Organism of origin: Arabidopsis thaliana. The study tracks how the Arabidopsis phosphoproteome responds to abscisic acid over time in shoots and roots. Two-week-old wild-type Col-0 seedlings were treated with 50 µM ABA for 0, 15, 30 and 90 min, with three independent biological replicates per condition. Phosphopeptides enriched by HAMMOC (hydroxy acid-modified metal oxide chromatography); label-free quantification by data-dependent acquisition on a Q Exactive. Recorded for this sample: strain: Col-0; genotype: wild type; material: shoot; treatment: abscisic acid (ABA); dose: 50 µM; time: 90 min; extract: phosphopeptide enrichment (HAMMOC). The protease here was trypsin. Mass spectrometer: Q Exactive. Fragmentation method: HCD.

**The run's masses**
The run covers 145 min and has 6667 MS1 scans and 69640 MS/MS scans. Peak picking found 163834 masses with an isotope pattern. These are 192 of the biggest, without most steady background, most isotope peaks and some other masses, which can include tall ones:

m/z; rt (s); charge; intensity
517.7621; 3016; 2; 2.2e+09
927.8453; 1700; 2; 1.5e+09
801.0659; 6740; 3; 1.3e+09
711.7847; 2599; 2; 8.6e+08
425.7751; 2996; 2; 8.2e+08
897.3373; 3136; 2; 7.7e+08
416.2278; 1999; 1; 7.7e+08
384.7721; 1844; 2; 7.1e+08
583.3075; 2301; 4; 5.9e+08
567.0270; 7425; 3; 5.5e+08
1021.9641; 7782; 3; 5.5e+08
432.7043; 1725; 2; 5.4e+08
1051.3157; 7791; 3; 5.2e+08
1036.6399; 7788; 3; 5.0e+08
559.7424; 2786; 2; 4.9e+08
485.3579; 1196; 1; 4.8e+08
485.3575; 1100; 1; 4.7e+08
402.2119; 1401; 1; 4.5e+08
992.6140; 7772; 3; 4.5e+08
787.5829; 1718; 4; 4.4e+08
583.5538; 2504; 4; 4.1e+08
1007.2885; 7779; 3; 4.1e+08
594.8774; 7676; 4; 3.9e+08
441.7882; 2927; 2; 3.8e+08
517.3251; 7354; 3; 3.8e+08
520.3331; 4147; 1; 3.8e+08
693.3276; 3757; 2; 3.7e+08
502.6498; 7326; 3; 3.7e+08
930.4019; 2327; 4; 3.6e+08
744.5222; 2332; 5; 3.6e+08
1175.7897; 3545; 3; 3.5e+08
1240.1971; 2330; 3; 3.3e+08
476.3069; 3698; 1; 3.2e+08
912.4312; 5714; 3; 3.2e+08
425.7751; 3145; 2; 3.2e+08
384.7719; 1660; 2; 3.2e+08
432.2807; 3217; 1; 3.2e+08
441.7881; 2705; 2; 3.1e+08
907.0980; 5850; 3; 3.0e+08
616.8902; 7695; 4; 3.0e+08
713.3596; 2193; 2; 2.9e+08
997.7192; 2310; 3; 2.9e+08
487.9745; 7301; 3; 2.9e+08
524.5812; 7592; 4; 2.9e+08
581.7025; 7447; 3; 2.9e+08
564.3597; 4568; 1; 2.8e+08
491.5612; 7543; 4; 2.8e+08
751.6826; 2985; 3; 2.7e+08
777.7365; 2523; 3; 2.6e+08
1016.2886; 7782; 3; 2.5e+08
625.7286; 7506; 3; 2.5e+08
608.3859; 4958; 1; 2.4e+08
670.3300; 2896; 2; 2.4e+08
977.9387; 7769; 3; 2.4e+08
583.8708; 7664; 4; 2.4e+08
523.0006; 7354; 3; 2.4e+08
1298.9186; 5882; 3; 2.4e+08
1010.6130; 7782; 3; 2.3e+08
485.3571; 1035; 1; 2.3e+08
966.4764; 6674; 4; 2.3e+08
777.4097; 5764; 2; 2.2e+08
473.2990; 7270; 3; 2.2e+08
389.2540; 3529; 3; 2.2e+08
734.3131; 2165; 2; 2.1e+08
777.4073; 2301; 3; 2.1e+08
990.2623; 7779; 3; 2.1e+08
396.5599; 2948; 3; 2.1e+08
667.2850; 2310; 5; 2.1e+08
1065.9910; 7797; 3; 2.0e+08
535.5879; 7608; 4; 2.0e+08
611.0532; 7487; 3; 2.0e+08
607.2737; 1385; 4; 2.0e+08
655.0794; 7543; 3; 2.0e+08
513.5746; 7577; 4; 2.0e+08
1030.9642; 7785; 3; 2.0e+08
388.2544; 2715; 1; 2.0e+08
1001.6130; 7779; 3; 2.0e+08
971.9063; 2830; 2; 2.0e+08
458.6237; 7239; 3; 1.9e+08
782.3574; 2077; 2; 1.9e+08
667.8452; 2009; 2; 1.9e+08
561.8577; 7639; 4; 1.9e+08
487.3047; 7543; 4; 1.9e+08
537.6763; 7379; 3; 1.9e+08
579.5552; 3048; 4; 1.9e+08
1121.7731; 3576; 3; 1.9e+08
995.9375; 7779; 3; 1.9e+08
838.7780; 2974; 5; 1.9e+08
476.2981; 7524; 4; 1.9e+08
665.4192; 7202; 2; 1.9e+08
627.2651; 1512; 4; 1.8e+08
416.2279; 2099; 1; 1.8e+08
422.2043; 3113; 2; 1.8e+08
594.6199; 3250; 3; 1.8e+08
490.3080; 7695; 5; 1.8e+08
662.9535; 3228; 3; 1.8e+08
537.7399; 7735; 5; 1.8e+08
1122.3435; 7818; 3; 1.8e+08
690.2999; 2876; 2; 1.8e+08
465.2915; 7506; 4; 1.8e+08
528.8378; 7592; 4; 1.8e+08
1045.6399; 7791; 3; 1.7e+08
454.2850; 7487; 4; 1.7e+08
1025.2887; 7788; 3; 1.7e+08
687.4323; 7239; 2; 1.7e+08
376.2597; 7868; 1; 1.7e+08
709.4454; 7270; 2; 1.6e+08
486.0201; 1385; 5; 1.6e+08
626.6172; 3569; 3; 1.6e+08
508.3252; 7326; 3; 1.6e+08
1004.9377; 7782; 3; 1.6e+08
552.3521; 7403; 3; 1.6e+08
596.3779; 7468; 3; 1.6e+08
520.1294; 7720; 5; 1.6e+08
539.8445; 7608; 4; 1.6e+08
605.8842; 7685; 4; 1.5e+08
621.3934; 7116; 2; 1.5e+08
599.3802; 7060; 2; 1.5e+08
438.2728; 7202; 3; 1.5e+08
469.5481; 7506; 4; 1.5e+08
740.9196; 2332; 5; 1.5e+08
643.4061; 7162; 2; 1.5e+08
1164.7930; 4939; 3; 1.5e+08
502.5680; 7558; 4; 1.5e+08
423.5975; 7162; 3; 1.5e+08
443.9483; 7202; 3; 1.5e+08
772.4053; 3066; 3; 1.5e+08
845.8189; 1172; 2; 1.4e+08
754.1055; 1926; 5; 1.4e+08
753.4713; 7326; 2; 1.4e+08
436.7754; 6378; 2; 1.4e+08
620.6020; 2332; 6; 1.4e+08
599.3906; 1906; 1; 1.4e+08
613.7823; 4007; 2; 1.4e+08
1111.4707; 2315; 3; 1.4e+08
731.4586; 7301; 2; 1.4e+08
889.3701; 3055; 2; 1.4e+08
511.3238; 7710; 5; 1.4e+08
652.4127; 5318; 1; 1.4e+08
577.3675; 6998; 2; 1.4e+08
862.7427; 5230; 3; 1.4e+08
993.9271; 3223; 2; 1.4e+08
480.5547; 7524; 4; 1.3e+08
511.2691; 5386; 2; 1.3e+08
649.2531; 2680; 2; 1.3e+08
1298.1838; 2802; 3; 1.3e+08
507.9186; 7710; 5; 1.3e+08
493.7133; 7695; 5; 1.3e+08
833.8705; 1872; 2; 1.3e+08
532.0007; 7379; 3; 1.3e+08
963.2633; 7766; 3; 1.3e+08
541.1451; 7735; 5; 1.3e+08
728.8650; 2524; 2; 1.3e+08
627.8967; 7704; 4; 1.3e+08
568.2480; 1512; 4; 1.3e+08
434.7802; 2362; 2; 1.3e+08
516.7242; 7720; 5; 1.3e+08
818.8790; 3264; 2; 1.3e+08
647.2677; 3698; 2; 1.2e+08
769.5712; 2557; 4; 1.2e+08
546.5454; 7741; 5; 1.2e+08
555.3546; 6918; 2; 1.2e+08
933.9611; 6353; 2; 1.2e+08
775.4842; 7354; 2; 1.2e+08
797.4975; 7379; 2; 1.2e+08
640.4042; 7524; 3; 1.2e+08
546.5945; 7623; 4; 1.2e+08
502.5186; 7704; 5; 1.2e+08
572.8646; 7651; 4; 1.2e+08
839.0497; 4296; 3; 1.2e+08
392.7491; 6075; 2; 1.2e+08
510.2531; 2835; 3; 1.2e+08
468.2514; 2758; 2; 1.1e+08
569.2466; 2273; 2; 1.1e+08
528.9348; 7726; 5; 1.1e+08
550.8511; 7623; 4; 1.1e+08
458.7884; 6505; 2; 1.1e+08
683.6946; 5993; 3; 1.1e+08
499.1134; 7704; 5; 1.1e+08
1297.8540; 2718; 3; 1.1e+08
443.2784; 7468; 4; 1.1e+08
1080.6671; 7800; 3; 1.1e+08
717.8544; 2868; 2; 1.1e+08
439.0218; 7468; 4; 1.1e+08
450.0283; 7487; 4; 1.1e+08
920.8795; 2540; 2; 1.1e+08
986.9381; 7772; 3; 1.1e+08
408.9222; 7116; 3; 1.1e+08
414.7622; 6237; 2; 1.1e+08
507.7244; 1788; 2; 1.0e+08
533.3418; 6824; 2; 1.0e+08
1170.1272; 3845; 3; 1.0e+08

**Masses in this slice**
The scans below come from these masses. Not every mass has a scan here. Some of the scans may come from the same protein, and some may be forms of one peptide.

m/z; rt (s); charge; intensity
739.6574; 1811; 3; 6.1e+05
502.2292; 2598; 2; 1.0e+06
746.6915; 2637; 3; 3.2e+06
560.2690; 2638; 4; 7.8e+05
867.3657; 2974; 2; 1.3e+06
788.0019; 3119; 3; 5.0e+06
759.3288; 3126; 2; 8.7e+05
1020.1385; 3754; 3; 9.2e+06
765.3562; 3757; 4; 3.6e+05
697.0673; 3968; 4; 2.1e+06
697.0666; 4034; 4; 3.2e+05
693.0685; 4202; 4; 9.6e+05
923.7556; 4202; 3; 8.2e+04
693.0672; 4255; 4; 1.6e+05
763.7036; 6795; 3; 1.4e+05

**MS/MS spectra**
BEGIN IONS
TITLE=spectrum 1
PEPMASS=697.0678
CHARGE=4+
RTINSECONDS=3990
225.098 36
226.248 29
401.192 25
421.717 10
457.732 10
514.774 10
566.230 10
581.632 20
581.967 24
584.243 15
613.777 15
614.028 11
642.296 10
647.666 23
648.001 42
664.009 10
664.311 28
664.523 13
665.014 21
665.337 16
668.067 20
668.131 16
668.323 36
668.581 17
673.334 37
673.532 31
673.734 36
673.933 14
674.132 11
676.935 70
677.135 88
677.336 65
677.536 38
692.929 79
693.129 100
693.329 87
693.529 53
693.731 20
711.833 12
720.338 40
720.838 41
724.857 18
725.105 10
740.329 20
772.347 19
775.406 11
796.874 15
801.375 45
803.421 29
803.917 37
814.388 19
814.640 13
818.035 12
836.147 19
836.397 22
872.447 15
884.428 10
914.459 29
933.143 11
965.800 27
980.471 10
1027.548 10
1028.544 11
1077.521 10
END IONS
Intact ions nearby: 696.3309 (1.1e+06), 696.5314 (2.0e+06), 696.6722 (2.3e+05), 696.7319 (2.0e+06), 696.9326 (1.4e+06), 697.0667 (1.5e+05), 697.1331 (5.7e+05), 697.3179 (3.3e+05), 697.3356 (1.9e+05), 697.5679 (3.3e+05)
Possible identities:
  SSHVSDSSHPPTLM[Oxidation]IPSS[Phospho]PQSFHAR (20%)
  SSHVSDSSHPPTLM[Oxidation]IPS[Phospho]SPQSFHAR (10%)
  S[Phospho]SHVSDSSHPPTLM[Oxidation]IPSSPQSFHAR (5%)
The site of the modification is ambiguous.
Interpreted peaks for the first candidate: y7^2 (421.717), b14^2 (740.329), b15^2 (796.874), b16-H2O^2 (836.397)

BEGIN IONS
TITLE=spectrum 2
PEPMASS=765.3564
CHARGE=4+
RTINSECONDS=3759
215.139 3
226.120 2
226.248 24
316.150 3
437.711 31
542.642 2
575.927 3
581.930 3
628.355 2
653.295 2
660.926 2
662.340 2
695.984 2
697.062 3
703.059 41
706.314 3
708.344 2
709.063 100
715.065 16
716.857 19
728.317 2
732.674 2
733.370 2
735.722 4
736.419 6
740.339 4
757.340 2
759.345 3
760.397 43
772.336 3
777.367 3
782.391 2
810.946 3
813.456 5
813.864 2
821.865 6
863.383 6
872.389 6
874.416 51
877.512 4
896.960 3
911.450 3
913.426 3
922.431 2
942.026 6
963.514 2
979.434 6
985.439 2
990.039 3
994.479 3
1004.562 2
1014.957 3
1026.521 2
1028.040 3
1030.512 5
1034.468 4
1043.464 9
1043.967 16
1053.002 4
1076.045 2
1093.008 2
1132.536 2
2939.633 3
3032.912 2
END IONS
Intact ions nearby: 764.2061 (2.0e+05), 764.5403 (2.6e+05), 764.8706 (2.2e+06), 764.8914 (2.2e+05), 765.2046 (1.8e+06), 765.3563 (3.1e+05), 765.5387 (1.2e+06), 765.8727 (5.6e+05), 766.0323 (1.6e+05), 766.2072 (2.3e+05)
Possible identities:
  STDSTEKS[Phospho]PSKESVVTVDAGVPDESAVEK (40%)
  STDSTEKSPSKES[Phospho]VVTVDAGVPDESAVEK (10%)
  S[Phospho]TDSTEKSPSKESVVTVDAGVPDESAVEK (10%)
  STDS[Phospho]TEKSPSKESVVTVDAGVPDESAVEK (10%)
The site of the modification is ambiguous.
Interpreted peaks for the first candidate: internal ESV (316.150), y8^2 (437.711), b16^3 (581.930), b18^3 (653.295), y6 (662.340), b20^3 (695.984), y7-H2O (759.345), b14^2 (772.336), y7 (777.367), b15^2 (821.865), b16-H2O^2 (863.383), b16^2 (872.389), y8 (874.416), b17-NH3^2 (913.426), b18^2 (979.434), b20-H3PO4^2 (994.479), b19^2 (1014.957), y10 (1030.512), b20-H2O^2 (1034.468), b20^2 (1043.464), b20^2 isotope (1043.967), b21^2 (1093.008), b22-H2O^2 (1132.536)

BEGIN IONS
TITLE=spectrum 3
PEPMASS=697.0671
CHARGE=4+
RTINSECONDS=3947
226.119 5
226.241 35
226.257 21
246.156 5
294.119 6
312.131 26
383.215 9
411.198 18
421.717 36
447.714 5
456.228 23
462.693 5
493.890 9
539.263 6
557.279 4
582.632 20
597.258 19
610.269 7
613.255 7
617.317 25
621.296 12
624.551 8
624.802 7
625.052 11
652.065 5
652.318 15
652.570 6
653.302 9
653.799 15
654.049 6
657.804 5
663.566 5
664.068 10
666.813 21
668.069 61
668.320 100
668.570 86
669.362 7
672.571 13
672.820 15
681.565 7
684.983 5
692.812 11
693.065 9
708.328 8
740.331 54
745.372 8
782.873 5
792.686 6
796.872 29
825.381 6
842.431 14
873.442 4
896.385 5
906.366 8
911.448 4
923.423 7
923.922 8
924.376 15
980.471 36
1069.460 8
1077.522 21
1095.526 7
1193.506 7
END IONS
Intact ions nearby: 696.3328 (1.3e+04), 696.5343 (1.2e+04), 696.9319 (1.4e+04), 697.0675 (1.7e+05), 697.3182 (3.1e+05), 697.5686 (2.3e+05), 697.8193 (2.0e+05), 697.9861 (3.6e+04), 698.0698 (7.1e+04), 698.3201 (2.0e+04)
Possible identities:
  SSHVSDSSHPPTLM[Oxidation]IPSS[Phospho]PQSFHAR (98%)
Interpreted peaks: internal PQ (226.119), y2 (246.156), b3-H2O (294.119), b3 (312.131), y3 (383.215), b4 (411.198), y7^2 (421.717), y8-H3PO4^2 (456.228), b9^2 (462.693), b14^3 (493.890), y10^2 (597.258), b12^2 (610.269), b6 (613.255), y5 (617.317), y16^3 (621.296), y11^2 (653.799), b13-H2O^2 (657.804), b13^2 (666.813), internal PQSFHA (668.320), internal PPTLM[Oxidation]I (669.362), parent-H3PO4^4 (672.571), parent-H3PO4^4 isotope (672.820), parent-NH3^4 (692.812), parent-NH3^4 isotope (693.065), b14^2 (740.331), y6 (745.372), b15^2 (796.872), y22^3 (825.381), y7 (842.431), a9 (896.385), b9-H2O (906.366), y8-H3PO4 (911.448), b18-H3PO4^2 (923.423), b18-H3PO4^2 isotope (923.922), b9 (924.376), y10-H3PO4 (1095.526), y10 (1193.506)

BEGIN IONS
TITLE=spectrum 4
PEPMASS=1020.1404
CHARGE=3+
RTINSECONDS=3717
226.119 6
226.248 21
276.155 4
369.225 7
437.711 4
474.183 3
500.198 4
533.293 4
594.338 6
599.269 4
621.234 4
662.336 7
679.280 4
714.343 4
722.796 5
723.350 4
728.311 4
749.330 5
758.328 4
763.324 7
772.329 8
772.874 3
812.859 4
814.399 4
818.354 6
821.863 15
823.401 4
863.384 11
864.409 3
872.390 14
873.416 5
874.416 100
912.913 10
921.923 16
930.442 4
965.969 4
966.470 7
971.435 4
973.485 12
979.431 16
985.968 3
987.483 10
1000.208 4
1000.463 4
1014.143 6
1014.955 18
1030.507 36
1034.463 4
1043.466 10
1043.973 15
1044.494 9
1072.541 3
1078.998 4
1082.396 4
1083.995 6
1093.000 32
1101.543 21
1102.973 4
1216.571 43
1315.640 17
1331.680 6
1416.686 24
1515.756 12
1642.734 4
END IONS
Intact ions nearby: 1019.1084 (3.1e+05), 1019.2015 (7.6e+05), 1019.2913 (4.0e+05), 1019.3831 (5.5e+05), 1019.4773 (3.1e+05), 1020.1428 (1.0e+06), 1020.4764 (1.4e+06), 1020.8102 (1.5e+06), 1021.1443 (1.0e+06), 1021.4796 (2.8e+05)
Possible identities:
  STDSTEKS[Phospho]PSKESVVTVDAGVPDESAVEK (90%)
  STDSTEKSPS[Phospho]KESVVTVDAGVPDESAVEK (10%)
The site of the modification is ambiguous.
Interpreted peaks for the first candidate: y2 (276.155), y8^2 (437.711), b5-H2O (474.183), internal PDESA (500.198), y5 (533.293), internal PDESAV (599.269), b6 (621.234), y6 (662.336), b12^2 (679.280), b13^2 (722.796), b7 (749.330), b14-H2O^2 (763.324), b14^2 (772.329), b15-H3PO4^2 (772.874), b15-H2O^2 (812.859), b8-H3PO4 (818.354), b15^2 (821.863), b16-H3PO4^2 (823.401), b16-H2O^2 (863.384), b16^2 (872.390), y8 (874.416), b17-H2O^2 (912.913), b17^2 (921.923), b18-H3PO4^2 (930.442), b19-H3PO4^2 (965.969), b19-H3PO4^2 isotope (966.470), y9 (973.485), b18^2 (979.431), parent-H3PO4^3 (987.483), parent-H2O^3 (1014.143), b19^2 (1014.955), y10 (1030.507), b20-H2O^2 (1034.463), b20^2 (1043.466), b20^2 isotope (1043.973), b10-H2O (1082.396), b21-H2O^2 (1083.995), b21^2 (1093.000), y11 (1101.543), y12 (1216.571), y13 (1315.640), y14 (1416.686), y15 (1515.756), b15 (1642.734)

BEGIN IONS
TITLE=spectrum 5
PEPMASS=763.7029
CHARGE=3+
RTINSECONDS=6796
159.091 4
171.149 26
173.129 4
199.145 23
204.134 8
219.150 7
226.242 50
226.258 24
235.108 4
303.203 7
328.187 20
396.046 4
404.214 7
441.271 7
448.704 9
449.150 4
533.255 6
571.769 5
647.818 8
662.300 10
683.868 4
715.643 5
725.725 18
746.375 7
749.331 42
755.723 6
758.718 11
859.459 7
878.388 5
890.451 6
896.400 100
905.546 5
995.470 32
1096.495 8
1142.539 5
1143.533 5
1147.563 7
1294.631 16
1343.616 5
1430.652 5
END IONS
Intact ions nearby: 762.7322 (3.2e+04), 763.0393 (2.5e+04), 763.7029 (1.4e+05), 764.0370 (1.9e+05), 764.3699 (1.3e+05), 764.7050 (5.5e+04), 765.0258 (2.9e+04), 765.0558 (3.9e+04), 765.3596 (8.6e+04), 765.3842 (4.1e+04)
Possible identities:
  VVELW[Trp->Kynurenin]DLSSNFVFSEDDVGK (90%)
Interpreted peaks: imm W (159.091), a2 (171.149), b2 (199.145), y2 (204.134), internal FS (235.108), y3 (303.203), b3 (328.187), b4 (441.271), y8^2 (448.704), y5 (533.255), y10^2 (571.769), y6 (662.300), b6 (746.375), y7 (749.331), b7 (859.459), y8-H2O (878.388), y8 (896.400), y9 (995.470), y10 (1142.539), y10 isotope (1143.533), b10 (1147.563), b11 (1294.631), y12 (1343.616), y13 (1430.652)

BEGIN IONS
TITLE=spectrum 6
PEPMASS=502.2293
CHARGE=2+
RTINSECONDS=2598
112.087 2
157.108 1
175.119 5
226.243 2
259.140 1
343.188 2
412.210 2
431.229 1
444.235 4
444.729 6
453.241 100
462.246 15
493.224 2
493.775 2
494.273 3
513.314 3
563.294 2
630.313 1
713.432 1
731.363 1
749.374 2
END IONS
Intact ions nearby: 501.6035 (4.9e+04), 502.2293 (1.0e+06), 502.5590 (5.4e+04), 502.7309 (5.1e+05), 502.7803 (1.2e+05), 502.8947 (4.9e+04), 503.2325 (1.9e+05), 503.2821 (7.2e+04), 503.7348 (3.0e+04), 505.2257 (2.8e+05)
Possible identities:
  RWS[Phospho]FATR (99%)
Interpreted peaks: imm R-NH3 (112.087), y1-H2O (157.108), y1 (175.119), y2-NH3 (259.140), b2 (343.188), b3-H3PO4 (412.210), parent-H3PO4^2 (453.241), parent-H2O^2 (493.224), y4 (494.273), y5-H3PO4 (563.294), b5-H3PO4 (630.313), b6-H3PO4 (731.363), y6-H3PO4 (749.374)

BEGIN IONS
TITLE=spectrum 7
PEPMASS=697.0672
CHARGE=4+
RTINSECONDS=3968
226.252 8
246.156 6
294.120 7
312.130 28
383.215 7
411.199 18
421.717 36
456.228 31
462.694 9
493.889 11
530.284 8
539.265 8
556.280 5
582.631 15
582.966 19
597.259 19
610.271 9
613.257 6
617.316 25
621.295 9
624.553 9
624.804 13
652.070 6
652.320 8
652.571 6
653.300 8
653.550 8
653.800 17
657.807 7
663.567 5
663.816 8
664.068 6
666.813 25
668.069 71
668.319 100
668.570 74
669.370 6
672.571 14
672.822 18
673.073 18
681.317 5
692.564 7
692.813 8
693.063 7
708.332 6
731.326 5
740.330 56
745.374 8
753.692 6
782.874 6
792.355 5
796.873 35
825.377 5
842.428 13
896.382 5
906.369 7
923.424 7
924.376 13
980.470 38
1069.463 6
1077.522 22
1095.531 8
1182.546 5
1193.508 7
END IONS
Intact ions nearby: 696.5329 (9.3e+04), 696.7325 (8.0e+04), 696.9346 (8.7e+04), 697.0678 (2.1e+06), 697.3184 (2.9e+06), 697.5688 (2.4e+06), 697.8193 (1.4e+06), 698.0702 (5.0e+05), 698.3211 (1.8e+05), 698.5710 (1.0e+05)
The same precursor as scan 3 and at about the same time. Recurring here: that scan's y6, y7, y7^2, y10, y10^2, y11^2, y16^3 and y22^3.
Possible identities:
  SSHVSDSSHPPTLM[Oxidation]IPSS[Phospho]PQSFHAR (98%)
Interpreted peaks: y2 (246.156), b3-H2O (294.120), b3 (312.130), y3 (383.215), b4 (411.199), y7^2 (421.717), y8-H3PO4^2 (456.228), b9^2 (462.694), b14^3 (493.889), y4 (530.284), internal PPTLM[Oxidation] (556.280), y10^2 (597.259), b12^2 (610.271), b6 (613.257), y5 (617.316), y16^3 (621.295), y23^4 (653.550), y11^2 (653.800), b13-H2O^2 (657.807), b13^2 (666.813), internal PQSFHA (668.319), parent-H3PO4^4 (672.571), parent-H3PO4^4 isotope (672.822), parent-H3PO4^4 2nd isotope (673.073), parent-H2O^4 (692.564), parent-NH3^4 (692.813), parent-NH3^4 isotope (693.063), b14-H2O^2 (731.326), b14^2 (740.330), y6 (745.374), y21^3 (792.355), b15^2 (796.873), y22^3 (825.377), y7 (842.428), a9 (896.382), b9-H2O (906.369), b18-H3PO4^2 (923.424), b9 (924.376), y10-H3PO4 (1095.531), y10 (1193.508)

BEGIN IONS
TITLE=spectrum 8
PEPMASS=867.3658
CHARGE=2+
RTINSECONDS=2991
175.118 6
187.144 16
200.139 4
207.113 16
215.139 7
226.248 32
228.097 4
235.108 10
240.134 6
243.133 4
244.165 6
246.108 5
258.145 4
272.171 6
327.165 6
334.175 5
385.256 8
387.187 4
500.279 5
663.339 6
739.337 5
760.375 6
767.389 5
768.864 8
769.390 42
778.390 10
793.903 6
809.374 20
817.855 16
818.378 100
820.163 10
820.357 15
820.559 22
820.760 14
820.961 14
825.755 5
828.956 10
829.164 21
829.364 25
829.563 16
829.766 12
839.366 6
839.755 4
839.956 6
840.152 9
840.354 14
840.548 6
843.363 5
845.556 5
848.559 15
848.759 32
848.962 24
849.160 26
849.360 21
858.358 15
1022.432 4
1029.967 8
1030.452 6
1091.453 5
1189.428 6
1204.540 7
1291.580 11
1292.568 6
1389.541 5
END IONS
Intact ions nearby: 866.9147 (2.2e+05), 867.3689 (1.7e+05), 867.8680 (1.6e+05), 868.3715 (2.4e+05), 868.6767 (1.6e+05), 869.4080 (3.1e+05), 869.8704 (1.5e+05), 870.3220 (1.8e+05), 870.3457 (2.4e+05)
Possible identities:
  TGSVSLS[Phospho]DEDSSNLSR (99%)
Interpreted peaks: y1 (175.118), b3-H2O (228.097), b3 (246.108), b4-H2O (327.165), y6 (663.339), y14-H3PO4^2 (739.337), parent-H3PO4^2 (818.378), parent-H2O^2 (858.358), y9 (1022.432), y10-H3PO4 (1091.453), y10 (1189.428), y11-H3PO4 (1204.540), y12-H3PO4 (1291.580), y12 (1389.541)

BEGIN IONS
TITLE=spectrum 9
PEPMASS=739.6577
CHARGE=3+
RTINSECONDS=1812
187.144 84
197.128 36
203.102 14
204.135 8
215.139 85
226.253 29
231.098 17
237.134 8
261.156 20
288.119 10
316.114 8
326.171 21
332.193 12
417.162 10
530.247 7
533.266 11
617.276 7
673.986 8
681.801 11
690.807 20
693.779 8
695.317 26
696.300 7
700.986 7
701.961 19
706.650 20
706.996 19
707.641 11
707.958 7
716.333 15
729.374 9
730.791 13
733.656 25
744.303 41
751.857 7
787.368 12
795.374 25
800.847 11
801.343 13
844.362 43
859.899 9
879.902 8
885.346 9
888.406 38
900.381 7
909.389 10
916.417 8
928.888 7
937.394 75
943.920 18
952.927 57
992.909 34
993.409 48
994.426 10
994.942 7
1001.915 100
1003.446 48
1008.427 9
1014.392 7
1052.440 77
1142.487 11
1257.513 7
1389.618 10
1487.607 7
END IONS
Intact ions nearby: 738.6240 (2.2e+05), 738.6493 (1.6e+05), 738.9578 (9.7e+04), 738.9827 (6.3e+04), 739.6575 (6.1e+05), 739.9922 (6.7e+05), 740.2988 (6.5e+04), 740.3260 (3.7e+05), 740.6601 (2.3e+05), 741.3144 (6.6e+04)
Possible identities:
  ITEGESITEDKEANS[Phospho]SNAGGK (90%)
  ITEGESITEDKEANSS[Phospho]NAGGK (10%)
The site of the modification is ambiguous.
Interpreted peaks for the first candidate: a2 (187.144), b2-H2O (197.128), internal TE-CO (203.102), y2 (204.135), b2 (215.139), internal TE (231.098), y3 (261.156), internal TEG (288.119), internal EGE (316.114), b3-H2O (326.171), y4 (332.193), internal TEGE (417.162), b5 (530.247), y6 (533.266), b6 (617.276), y13^2 (693.779), y14-H3PO4^2 (695.317), y20^3 (701.961), parent-H3PO4^3 (706.996), y8-H3PO4 (716.333), parent-H2O^3 (733.656), y14^2 (744.303), y15-H3PO4^2 (751.857), y9-H3PO4 (787.368), y16-H3PO4^2 (795.374), y15^2 (800.847), y15^2 isotope (801.343), y16^2 (844.362), y17-H3PO4^2 (859.899), y9 (885.346), y18-H3PO4^2 (888.406), y10-H3PO4 (916.417), y18-NH3^2 (928.888), y18^2 (937.394), y19-H3PO4^2 (952.927), y19-H2O^2 (992.909), y19-NH3^2 (993.409), y19^2 (1001.915), y20-H3PO4^2 (1003.446), y10 (1014.392), y20^2 (1052.440), y11 (1142.487), y12 (1257.513), y14-H3PO4 (1389.618), y14 (1487.607)

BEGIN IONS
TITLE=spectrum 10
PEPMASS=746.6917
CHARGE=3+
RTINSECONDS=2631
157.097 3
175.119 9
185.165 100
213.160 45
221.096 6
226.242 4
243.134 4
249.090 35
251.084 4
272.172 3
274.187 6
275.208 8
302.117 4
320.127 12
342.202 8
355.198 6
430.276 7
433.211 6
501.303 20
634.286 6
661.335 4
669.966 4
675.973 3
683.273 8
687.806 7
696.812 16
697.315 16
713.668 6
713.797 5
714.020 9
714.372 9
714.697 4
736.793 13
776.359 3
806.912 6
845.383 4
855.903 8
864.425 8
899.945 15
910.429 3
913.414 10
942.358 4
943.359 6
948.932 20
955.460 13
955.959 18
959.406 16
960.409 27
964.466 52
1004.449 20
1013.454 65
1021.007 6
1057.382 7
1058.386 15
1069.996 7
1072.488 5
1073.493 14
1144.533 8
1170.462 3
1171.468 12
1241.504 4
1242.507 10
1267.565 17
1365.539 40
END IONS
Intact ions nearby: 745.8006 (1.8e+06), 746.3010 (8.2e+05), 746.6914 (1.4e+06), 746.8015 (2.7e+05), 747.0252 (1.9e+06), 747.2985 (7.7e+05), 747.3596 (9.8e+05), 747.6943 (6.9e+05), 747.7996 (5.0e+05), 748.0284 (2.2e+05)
Possible identities:
  VIEADSNIEKNDS[Phospho]LEPEKK (90%)
Interpreted peaks: a2 (185.165), b2 (213.160), internal IE (243.134), y2 (275.208), b3 (342.202), internal PEK (355.198), y4 (501.303), y17^3 (675.973), y18^3 (713.668), y14-H3PO4^2 (806.912), y14^2 (855.903), y15-H3PO4^2 (864.425), y16-H3PO4^2 (899.945), y7 (910.429), y15^2 (913.414), y16^2 (948.932), y17-H3PO4^2 (964.466), y17-H2O^2 (1004.449), y17^2 (1013.454), y18-H3PO4^2 (1021.007), y18^2 (1069.996)

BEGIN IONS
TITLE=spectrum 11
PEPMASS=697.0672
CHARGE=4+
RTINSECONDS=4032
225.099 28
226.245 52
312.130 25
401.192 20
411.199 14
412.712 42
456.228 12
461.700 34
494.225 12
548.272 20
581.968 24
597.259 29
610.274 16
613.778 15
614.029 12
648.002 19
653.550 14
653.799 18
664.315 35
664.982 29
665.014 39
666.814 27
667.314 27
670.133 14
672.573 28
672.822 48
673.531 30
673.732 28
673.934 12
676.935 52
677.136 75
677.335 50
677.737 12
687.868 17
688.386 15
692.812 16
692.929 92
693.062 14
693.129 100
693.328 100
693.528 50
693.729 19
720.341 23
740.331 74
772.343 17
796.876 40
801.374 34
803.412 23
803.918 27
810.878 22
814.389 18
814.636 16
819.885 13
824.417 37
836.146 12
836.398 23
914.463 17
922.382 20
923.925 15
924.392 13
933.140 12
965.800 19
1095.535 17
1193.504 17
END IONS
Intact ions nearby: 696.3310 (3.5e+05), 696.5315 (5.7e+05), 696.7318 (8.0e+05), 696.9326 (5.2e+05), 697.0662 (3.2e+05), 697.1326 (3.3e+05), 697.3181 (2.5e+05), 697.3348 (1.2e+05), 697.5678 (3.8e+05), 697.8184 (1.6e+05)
Same precursor as scan 7. A modification may sit on another residue here, which would move the fragments between the two sites. Recurring here: that scan's b12^2, b13^2, b14^2, b15^2, y10, y10^2, y11^2 and y23^4.
Possible identities:
  SSHVSDSSHPPTLM[Oxidation]IPSSPQS[Phospho]FHAR (90%)
Interpreted peaks: b3 (312.130), b4 (411.199), y7-H3PO4^2 (412.712), y8-H3PO4^2 (456.228), y7^2 (461.700), y10-H3PO4^2 (548.272), y10^2 (597.259), b12^2 (610.274), y23^4 (653.550), y11^2 (653.799), b13^2 (666.814), b13^2 isotope (667.314), parent-H3PO4^4 (672.573), parent-H3PO4^4 isotope (672.822), parent-NH3^4 (692.812), parent-NH3^4 isotope (693.062), b14^2 (740.331), b15^2 (796.876), y7-H3PO4 (824.417), b16-H2O^2 (836.398), y7 (922.382), b9 (924.392), y10-H3PO4 (1095.535), y10 (1193.504)

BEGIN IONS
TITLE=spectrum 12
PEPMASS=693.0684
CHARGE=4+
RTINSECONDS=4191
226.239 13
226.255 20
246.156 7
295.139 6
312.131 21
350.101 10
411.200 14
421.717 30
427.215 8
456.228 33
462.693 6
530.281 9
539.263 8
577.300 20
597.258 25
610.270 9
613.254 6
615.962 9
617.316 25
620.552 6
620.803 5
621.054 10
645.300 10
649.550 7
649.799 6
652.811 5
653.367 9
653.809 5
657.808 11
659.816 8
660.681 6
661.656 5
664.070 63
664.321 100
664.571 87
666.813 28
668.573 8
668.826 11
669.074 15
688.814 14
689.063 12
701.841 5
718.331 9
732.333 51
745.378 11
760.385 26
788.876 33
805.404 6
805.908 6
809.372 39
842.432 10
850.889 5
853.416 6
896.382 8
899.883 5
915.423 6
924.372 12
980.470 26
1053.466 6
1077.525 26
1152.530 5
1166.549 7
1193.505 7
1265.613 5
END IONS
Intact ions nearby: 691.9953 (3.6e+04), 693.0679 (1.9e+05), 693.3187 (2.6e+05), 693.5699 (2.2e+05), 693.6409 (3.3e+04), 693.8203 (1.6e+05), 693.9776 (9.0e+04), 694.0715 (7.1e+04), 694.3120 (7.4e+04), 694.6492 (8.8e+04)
Relative to scan 3, this peptide measures about 15.99 Da lighter. The peaks in common include that scan's y2, y5, y6, y7, y7^2, y10, y10^2 and y11^2. Shifted by that mass, divided by the ion's charge: scan 3's b14^2 to 732.333, b15^2 to 788.876, y16^3 to 615.962.
Possible identities:
  SSHVSDSSHPPTLMIPSS[Phospho]PQSFHAR (95%)
Interpreted peaks: y2 (246.156), b3 (312.131), b4 (411.200), y7^2 (421.717), y8-H3PO4^2 (456.228), b9^2 (462.693), y4 (530.281), y10^2 (597.258), b12^2 (610.270), b6 (613.254), y16^3 (615.962), y5 (617.316), y23^4 (649.550), y23^4 isotope (649.799), internal PPTLMI (653.367), y11^2 (653.809), b13-H2O^2 (657.808), y17^3 (661.656), b13^2 (666.813), parent-H3PO4^4 (668.573), parent-H3PO4^4 isotope (668.826), parent-H3PO4^4 2nd isotope (669.074), parent-NH3^4 (688.814), parent-NH3^4 isotope (689.063), b14^2 (732.333), y6 (745.378), b15^2 (788.876), y7 (842.432), a9 (896.382), b18-H3PO4^2 (915.423), b9 (924.372), y10 (1193.505)

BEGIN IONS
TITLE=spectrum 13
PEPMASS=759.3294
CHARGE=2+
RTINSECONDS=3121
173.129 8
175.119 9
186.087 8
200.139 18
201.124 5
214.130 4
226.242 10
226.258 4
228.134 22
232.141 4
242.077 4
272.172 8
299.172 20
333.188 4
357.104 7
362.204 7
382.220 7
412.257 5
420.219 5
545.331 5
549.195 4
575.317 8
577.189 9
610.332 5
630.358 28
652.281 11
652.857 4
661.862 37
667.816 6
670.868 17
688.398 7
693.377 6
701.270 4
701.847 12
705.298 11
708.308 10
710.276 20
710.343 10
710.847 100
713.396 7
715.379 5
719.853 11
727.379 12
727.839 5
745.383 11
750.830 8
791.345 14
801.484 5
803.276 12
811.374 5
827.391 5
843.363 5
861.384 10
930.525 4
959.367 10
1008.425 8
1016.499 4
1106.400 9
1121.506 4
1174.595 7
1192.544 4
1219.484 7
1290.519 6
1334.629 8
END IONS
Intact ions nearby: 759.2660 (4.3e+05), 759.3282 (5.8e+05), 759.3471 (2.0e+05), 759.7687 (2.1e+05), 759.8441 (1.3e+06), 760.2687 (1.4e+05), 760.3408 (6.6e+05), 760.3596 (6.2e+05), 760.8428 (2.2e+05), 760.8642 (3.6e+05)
Possible identities:
  NLALM[Oxidation]GVSC[Carbamidomethyl]GS[Phospho]QGK (50%)
  NLALM[Oxidation]GVS[Phospho]C[Carbamidomethyl]GSQGK (40%)
The site of the modification is ambiguous.
Interpreted peaks for the first candidate: a2 (200.139), b2 (228.134), b3 (299.172), b4 (412.257), y7-H3PO4 (705.298), parent-H3PO4^2 (710.343), b7 (715.379), y7 (803.276), y9-H3PO4 (861.384), y9 (959.367), y10-H3PO4 (1008.425), y10 (1106.400), y11-H3PO4 (1121.506), y12-H3PO4 (1192.544), y11 (1219.484), y12 (1290.519)

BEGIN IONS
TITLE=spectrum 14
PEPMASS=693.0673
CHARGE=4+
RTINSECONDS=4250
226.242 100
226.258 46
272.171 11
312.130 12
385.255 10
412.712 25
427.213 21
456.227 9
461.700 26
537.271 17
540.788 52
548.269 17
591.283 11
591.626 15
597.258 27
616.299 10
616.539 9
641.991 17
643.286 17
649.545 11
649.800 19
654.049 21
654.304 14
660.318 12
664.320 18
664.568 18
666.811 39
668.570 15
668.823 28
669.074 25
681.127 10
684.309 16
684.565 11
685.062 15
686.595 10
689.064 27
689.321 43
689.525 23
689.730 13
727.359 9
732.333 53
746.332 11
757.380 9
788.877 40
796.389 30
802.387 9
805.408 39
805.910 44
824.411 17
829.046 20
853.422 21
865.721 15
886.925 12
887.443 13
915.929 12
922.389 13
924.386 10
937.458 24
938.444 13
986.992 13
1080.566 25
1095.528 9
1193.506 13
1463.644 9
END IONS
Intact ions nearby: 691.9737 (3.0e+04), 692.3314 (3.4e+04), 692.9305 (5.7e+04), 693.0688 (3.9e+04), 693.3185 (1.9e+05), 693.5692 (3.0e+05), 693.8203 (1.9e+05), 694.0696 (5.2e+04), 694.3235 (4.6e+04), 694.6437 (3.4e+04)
Same precursor as scan 12. A modification may sit on another residue here, which would move the fragments between the two sites. Recurring here: that scan's b3, b9, b13^2, b14^2, b15^2, y10 and y10^2.
Possible identities:
  SSHVSDSSHPPTLMIPSSPQS[Phospho]FHAR (90%)
Interpreted peaks: b3 (312.130), y7-H3PO4^2 (412.712), y8-H3PO4^2 (456.227), y7^2 (461.700), y10-H3PO4^2 (548.269), y10^2 (597.258), b13^2 (666.811), parent-H3PO4^4 (668.570), parent-H3PO4^4 isotope (668.823), parent-H3PO4^4 2nd isotope (669.074), y6-H3PO4 (727.359), b14^2 (732.333), b15^2 (788.877), y7-H3PO4 (824.411), b24^3 (865.721), y7 (922.389), b9 (924.386), y10-H3PO4 (1095.528), y10 (1193.506), b14 (1463.644)

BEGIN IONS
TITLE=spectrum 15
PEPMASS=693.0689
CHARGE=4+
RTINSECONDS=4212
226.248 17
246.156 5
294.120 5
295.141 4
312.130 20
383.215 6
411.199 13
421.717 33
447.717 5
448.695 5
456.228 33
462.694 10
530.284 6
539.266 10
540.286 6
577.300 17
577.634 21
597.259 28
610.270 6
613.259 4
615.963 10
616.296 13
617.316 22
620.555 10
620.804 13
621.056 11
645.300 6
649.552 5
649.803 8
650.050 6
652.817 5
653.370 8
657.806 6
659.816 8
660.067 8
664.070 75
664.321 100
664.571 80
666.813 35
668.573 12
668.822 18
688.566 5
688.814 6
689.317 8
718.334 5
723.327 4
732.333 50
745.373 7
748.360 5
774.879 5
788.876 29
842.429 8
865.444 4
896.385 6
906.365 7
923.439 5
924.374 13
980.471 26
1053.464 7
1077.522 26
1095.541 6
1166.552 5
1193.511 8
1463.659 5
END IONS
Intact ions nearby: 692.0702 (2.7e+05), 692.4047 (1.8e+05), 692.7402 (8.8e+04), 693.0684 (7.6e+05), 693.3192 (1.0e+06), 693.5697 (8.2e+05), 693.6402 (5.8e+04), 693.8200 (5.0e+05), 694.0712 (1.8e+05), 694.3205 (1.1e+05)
The same precursor as scan 12 and at about the same time. The peaks in common include that scan's y5, y6, y7, y7^2, y10, y10^2, y16^3 and y23^4.
Possible identities:
  SSHVSDSSHPPTLMIPSS[Phospho]PQSFHAR (98%)
Interpreted peaks: y2 (246.156), b3-H2O (294.120), b3 (312.130), y3 (383.215), b4 (411.199), y7^2 (421.717), y8-H3PO4^2 (456.228), b9^2 (462.694), y4 (530.284), internal PPTLM (540.286), y10^2 (597.259), b12^2 (610.270), b6 (613.259), y16^3 (615.963), y16^3 isotope (616.296), y5 (617.316), y23^4 (649.552), y23^4 isotope (649.803), y23^4 2nd isotope (650.050), internal PPTLMI (653.370), b13-H2O^2 (657.806), b13^2 (666.813), parent-H3PO4^4 (668.573), parent-H3PO4^4 isotope (668.822), parent-H2O^4 (688.566), parent-NH3^4 (688.814), b14-H2O^2 (723.327), b14^2 (732.333), y6 (745.373), b15^2 (788.876), y7 (842.429), a9 (896.385), b9-H2O (906.365), y16^2 (923.439), b9 (924.374), y10-H3PO4 (1095.541), y10 (1193.511), b14 (1463.659)

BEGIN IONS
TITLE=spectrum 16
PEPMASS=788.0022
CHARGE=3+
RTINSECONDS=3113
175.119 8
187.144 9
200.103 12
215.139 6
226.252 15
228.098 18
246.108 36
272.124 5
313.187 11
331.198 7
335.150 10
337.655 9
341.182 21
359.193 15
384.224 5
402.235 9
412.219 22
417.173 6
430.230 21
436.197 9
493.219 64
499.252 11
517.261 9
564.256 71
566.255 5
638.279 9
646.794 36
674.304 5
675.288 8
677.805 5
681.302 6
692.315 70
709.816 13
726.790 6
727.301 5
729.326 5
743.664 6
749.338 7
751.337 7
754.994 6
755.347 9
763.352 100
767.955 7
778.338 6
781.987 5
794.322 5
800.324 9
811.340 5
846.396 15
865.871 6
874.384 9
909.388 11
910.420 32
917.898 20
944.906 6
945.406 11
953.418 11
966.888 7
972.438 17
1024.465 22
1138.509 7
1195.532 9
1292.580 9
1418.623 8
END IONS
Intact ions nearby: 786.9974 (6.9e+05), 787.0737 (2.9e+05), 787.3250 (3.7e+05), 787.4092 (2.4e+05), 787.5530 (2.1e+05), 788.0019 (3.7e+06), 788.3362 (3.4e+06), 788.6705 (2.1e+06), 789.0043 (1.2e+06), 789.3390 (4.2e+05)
Possible identities:
  SGTLASGSNAGS[Phospho]PGNNFAQAGTC[Carbamidomethyl]R (99%)
Interpreted peaks: y1 (175.119), internal TL-CO (187.144), internal AQ (200.103), internal TL (215.139), b3-H2O (228.098), b3 (246.108), a4 (331.198), y2 (335.150), y6-H2O^2 (337.655), b4-H2O (341.182), b4 (359.193), a5 (402.235), b5-H2O (412.219), b5 (430.230), y3 (436.197), y4 (493.219), b6-H2O (499.252), b6 (517.261), y5 (564.256), y12-NH3^2 (638.279), y12^2 (646.794), y6-H2O (674.304), y6-NH3 (675.288), y13-H3PO4^2 (681.302), y6 (692.315), y14-H3PO4^2 (709.816), parent-H3PO4^3 (755.347), y7 (763.352), y15^2 (794.322), b10 (846.396), y18-H3PO4^2 (874.384), y8 (910.420), y19-H3PO4^2 (917.898), y20-H3PO4^2 (953.418), y19^2 (966.888), b12-H3PO4 (972.438), y9 (1024.465), y10 (1138.509), y11 (1195.532), y12 (1292.580), y14-H3PO4 (1418.623)

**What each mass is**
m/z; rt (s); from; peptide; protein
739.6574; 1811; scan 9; ITEGESITEDKEANS[Phospho]SNAGGK (site uncertain); Uncharacterized protein At2g22400 (Q9SJZ4)
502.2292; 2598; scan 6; RWS[Phospho]FATR; IQD24
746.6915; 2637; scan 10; VIEADSNIEKNDS[Phospho]LEPEKK; Uncharacterized protein At2g22400 (Q9SJZ4)
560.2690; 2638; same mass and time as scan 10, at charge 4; VIEADSNIEKNDS[Phospho]LEPEKK; Uncharacterized protein At2g22400 (Q9SJZ4)
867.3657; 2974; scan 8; TGSVSLS[Phospho]DEDSSNLSR; At1g31460 (Q9C863)
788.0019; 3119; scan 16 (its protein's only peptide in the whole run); SGTLASGSNAGS[Phospho]PGNNFAQAGTC[Carbamidomethyl]R; E2FB (rests on one peptide)
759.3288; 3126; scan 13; NLALM[Oxidation]GVSC[Carbamidomethyl]GS[Phospho]QGK (site uncertain); UBA1
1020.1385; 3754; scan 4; STDSTEKS[Phospho]PSKESVVTVDAGVPDESAVEK (site uncertain); Uncharacterized protein At2g22400 (Q9SJZ4)
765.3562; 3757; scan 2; STDSTEKS[Phospho]PSKESVVTVDAGVPDESAVEK (only a guess); Uncharacterized protein At2g22400 (Q9SJZ4), if the peptide is right
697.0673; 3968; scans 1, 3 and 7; SSHVSDSSHPPTLM[Oxidation]IPSS[Phospho]PQSFHAR; IQD24
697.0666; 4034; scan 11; SSHVSDSSHPPTLM[Oxidation]IPSSPQS[Phospho]FHAR; IQD24
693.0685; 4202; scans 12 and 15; SSHVSDSSHPPTLMIPSS[Phospho]PQSFHAR; IQD24
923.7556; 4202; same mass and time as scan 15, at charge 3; SSHVSDSSHPPTLMIPSS[Phospho]PQSFHAR; IQD24
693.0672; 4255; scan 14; SSHVSDSSHPPTLMIPSSPQS[Phospho]FHAR; IQD24
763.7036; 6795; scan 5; VVELW[Trp->Kynurenin]DLSSNFVFSEDDVGK; UBA1

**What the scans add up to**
- Scans 3, 6, 7, 11, 12, 14 and 15: 2 peptides of Protein IQ-DOMAIN 24 (IQD24, Q9LYP2). These scans cover residues 22-28 and 169-193 of its 401 residues. Scan 1 may belong here too.
- Scans 4, 9 and 10: 3 peptides of Uncharacterized protein At2g22400 (At2g22400, Q9SJZ4). These scans cover residues 526-594 of its 837 residues. Scan 2 may belong here too.
- Scans 5 and 13: 2 peptides of Ubiquitin-activating enzyme E1 1 (UBA1, P93028). These scans cover residues 129-148 and 510-523 of its 1080 residues.